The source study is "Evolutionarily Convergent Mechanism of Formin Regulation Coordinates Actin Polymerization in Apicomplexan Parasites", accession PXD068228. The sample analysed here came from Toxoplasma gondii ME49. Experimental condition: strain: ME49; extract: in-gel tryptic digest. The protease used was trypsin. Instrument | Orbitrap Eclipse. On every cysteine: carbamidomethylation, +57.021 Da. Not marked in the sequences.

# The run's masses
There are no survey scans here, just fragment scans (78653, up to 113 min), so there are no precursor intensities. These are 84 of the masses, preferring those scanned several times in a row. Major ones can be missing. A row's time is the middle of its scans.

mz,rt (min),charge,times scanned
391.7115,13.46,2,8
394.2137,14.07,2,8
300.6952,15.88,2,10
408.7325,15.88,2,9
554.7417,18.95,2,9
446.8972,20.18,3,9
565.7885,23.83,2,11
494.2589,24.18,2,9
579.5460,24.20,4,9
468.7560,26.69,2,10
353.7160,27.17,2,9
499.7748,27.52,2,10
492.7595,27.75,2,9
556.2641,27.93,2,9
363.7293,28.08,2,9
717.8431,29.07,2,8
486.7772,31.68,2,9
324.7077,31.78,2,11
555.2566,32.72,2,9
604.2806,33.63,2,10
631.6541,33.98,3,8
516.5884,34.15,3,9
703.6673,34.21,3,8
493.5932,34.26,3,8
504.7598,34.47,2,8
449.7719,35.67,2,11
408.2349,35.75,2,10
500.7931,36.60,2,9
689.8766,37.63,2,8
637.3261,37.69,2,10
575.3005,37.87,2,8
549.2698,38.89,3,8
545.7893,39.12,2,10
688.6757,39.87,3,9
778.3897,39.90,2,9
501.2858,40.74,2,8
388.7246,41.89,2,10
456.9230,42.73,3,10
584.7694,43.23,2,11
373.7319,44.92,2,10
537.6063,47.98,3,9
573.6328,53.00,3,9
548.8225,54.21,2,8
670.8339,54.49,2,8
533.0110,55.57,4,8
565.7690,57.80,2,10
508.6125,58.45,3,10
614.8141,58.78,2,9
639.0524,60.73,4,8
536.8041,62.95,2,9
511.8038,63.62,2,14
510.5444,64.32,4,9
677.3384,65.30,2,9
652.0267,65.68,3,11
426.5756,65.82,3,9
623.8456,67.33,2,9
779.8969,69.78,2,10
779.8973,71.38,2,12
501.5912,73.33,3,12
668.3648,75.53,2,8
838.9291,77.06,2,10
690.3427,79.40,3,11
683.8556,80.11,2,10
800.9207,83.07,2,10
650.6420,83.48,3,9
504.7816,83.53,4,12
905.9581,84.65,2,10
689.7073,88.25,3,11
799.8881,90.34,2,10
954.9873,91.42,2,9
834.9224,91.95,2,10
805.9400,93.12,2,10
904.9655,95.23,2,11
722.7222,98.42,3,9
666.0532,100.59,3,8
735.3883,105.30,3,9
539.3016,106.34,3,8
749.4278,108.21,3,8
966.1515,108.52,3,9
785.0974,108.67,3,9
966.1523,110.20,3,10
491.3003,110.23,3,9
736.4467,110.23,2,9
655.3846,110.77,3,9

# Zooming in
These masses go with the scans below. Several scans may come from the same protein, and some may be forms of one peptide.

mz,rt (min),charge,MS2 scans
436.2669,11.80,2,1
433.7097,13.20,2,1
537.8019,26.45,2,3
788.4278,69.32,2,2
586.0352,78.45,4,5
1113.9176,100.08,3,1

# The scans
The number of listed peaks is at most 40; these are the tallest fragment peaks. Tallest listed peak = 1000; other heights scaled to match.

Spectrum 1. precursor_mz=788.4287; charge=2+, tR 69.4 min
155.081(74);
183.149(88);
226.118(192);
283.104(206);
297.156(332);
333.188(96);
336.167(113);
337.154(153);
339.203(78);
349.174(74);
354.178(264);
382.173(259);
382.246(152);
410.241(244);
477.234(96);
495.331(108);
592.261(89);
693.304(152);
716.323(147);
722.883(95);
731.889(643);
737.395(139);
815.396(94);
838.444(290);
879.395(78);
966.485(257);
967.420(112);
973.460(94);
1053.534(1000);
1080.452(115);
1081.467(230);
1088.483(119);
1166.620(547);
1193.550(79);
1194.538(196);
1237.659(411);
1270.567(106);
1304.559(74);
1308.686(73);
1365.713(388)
Rank 1: LPGAALSQTSFAVASR
ID confidence: 99%
Next best: nothing close
Marked peaks: 333.188: y_3, 737.395: y_7, 838.444: y_8, 1053.534: y_10, 1166.620: y_11, 1237.659: y_12, 1308.686: y_13, 1365.713: y_14, 731.889: y_15^2+, 339.203: b_4, 410.241: b_5, 722.883: y_15-18^2+, 183.149: a_2, 382.246: a_5, 155.081: PG internal, 226.118: PGA internal, 297.156: PGAA internal

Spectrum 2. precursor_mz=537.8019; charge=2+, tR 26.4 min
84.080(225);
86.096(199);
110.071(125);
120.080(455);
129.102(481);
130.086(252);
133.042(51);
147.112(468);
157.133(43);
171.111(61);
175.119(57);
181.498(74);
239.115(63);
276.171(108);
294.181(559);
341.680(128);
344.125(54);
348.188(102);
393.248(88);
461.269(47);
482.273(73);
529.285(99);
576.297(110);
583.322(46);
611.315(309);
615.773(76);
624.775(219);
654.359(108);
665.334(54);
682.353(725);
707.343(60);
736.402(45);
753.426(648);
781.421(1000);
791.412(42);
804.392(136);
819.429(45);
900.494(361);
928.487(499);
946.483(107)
Rank 1: RVPEEAVFK
ID confidence: 99%
Next best: nothing close
Marked peaks: 147.112: y_1, 294.181: y_2, 393.248: y_3, 819.429: y_7, 482.273: b_4, 611.315: b_5, 682.353: b_6, 341.680: b_6^2+, 781.421: b_7, 928.487: b_8, 129.102: y_1-18, 130.086: y_1-17, 276.171: y_2-18, 576.297: y_5-17, 583.322: a_5, 654.359: a_6, 753.426: a_7, 900.494: a_8, 529.285: precursor-17^2+, 171.111: AV internal, 84.080: immonium K-17, 120.080: immonium F

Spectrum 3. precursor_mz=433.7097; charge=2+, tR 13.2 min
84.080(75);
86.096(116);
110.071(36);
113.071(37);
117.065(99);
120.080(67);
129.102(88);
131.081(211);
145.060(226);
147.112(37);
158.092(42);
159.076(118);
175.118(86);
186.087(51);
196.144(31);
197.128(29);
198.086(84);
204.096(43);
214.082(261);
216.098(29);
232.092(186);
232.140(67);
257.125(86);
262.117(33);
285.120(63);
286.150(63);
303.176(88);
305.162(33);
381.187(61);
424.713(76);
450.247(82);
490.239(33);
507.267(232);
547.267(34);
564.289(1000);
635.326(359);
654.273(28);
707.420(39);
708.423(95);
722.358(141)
Rank 1: SGSAGGFAGR
ID confidence: 99%
Next best: nothing close
Marked peaks: 175.118: y_1, 232.140: y_2, 303.176: y_3, 450.247: y_4, 507.267: y_5, 564.289: y_6, 635.326: y_7, 722.358: y_8, 145.060: b_2, 232.092: b_3, 158.092: y_1-17, 286.150: y_3-17, 490.239: y_5-17, 547.267: y_6-17, 381.187: y_9-18^2+, 214.082: b_3-18, 285.120: b_4-18, 117.065: a_2, 204.096: a_3, 131.081: SA-28 internal, 159.076: SA internal, 186.087: AGG internal, 198.086: GSA-18 internal, 216.098: GSA internal, 262.117: GGF internal, 120.080: immonium F

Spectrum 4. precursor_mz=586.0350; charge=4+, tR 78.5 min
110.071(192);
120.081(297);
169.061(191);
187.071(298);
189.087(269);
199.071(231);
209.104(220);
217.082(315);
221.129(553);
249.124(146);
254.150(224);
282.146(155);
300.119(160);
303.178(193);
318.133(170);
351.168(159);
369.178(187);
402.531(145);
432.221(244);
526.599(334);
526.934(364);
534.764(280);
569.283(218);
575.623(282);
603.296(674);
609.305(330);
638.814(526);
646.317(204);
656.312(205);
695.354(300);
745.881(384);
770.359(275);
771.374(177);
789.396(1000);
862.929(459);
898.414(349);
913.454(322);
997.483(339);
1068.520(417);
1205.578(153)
Rank 1: EGLSETFSTLAHAVQNSHEAGR
ID confidence: 99%
Next best: nothing close
Marked peaks: 303.178: y_3, 432.221: y_4, 569.283: y_5, 656.312: y_6, 770.359: y_7, 898.414: y_8, 997.483: y_9, 1068.520: y_10, 534.764: y_10^2+, 1205.578: y_11, 603.296: y_11^2+, 402.531: y_11^3+, 638.814: y_12^2+, 695.354: y_13^2+, 745.881: y_14^2+, 789.396: y_15^2+, 526.599: y_15^3+, 862.929: y_16^2+, 575.623: y_16^3+, 913.454: y_17^2+, 609.305: y_17^3+, 187.071: b_2, 169.061: b_2-18, 282.146: b_3-18, 369.178: b_4-18, 189.087: ST internal, 199.071: SE-18 internal, 209.104: AH internal, 217.082: SE internal, 221.129: TF-28 internal, 249.124: TF internal, 300.119: SET-18 internal, 318.133: SET internal, 110.071: immonium H, 120.081: immonium F, 526.934: y_15^3+ isotope

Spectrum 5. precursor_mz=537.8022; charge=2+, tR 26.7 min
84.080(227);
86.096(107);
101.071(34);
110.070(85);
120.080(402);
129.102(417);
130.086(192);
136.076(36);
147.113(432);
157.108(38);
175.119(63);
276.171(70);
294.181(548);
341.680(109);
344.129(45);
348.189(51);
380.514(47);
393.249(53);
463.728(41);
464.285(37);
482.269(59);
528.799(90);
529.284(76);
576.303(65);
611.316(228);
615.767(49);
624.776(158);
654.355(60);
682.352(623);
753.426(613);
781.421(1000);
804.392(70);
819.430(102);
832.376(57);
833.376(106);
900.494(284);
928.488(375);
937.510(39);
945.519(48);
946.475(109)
Same precursor as scan 2 and at about the same time. The peaks in common include scan 2's b_6, b_6^2+, b_7, b_8, y_1, y_2, y_3 and y_7.
Rank 1: RVPEEAVFK
ID confidence: 99%
Next best: nothing close
Marked peaks: 147.113: y_1, 294.181: y_2, 393.249: y_3, 464.285: y_4, 819.430: y_7, 482.269: b_4, 611.316: b_5, 682.352: b_6, 341.680: b_6^2+, 781.421: b_7, 928.488: b_8, 129.102: y_1-18, 130.086: y_1-17, 276.171: y_2-18, 576.303: y_5-17, 654.355: a_6, 753.426: a_7, 900.494: a_8, 528.799: precursor-18^2+, 529.284: precursor-17^2+, 84.080: immonium K-17, 120.080: immonium F

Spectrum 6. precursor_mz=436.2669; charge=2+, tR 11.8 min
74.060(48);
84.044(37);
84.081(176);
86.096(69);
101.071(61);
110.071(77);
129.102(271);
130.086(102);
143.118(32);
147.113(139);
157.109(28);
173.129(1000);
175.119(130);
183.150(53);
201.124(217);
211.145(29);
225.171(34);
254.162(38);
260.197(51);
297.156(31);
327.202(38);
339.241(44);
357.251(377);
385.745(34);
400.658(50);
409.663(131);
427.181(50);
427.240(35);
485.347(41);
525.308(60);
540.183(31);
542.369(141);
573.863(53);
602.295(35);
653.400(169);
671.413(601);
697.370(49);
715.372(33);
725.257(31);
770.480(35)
Rank 1: TVEGKPLK
ID confidence: 99%
Next best: nothing close
Marked peaks: 147.113: y_1, 260.197: y_2, 357.251: y_3, 485.347: y_4, 542.369: y_5, 671.413: y_6, 770.480: y_7, 385.745: y_7^2+, 201.124: b_2, 129.102: y_1-18, 130.086: y_1-17, 339.241: y_3-18, 653.400: y_6-18, 327.202: y_6-18^2+, 74.060: a_1, 173.129: a_2, 183.150: PL-28 internal, 211.145: PL internal, 84.044: immonium E-18, 84.081: immonium K-17, 86.096: immonium L/I

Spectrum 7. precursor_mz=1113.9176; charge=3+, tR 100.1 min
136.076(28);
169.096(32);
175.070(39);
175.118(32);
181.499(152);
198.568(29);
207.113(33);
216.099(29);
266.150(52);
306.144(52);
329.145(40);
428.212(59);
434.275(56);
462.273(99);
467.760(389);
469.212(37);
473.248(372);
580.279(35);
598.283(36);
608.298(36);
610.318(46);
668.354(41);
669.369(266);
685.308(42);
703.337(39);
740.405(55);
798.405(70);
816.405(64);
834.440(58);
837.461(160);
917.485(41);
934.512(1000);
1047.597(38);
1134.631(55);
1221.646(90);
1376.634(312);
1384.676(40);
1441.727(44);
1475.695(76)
Rank 1: SSATVTSSLPSLPTSLSSLSSQSSLPPAPVPGSGR
ID confidence: 90%
Next best: nothing close
Marked peaks: 175.118: y_1, 473.248: y_5, 669.369: y_7, 740.405: y_8, 837.461: y_9, 934.512: y_10, 467.760: y_10^2+, 1047.597: y_11, 1134.631: y_12, 175.070: b_2, 917.485: y_10-17, 329.145: b_4-18, 428.212: b_5-18, 816.405: b_9-18, 169.096: PA internal, 216.099: SQ internal, 266.150: PPA internal, 462.273: PPAPV internal

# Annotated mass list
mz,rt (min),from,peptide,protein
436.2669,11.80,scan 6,TVEGKPLK,"WD domain, G-beta repeat-containing protein (A0A7J6K469)"
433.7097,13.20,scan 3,SGSAGGFAGR,"WD domain, G-beta repeat-containing protein (A0A7J6K469)"
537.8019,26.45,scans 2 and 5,RVPEEAVFK,"WD domain, G-beta repeat-containing protein (A0A7J6K469)"
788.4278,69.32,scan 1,LPGAALSQTSFAVASR,"WD domain, G-beta repeat-containing protein (A0A7J6K469)"
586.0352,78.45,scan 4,EGLSETFSTLAHAVQNSHEAGR,"WD domain, G-beta repeat-containing protein (A0A7J6K469)"
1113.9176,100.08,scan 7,SSATVTSSLPSLPTSLSSLSSQSSLPPAPVPGSGR,"WD domain, G-beta repeat-containing protein (A0A7J6K469)"

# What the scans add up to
- Scans 1, 2, 3, 4, 5, 6 and 7: 6 peptides of WD domain, G-beta repeat-containing protein (TGRH88_076490, A0A7J6K469). These scans cover residues 1837-1852, 1875-1927, 1939-1947 and 1988-2009 of its 2467 residues.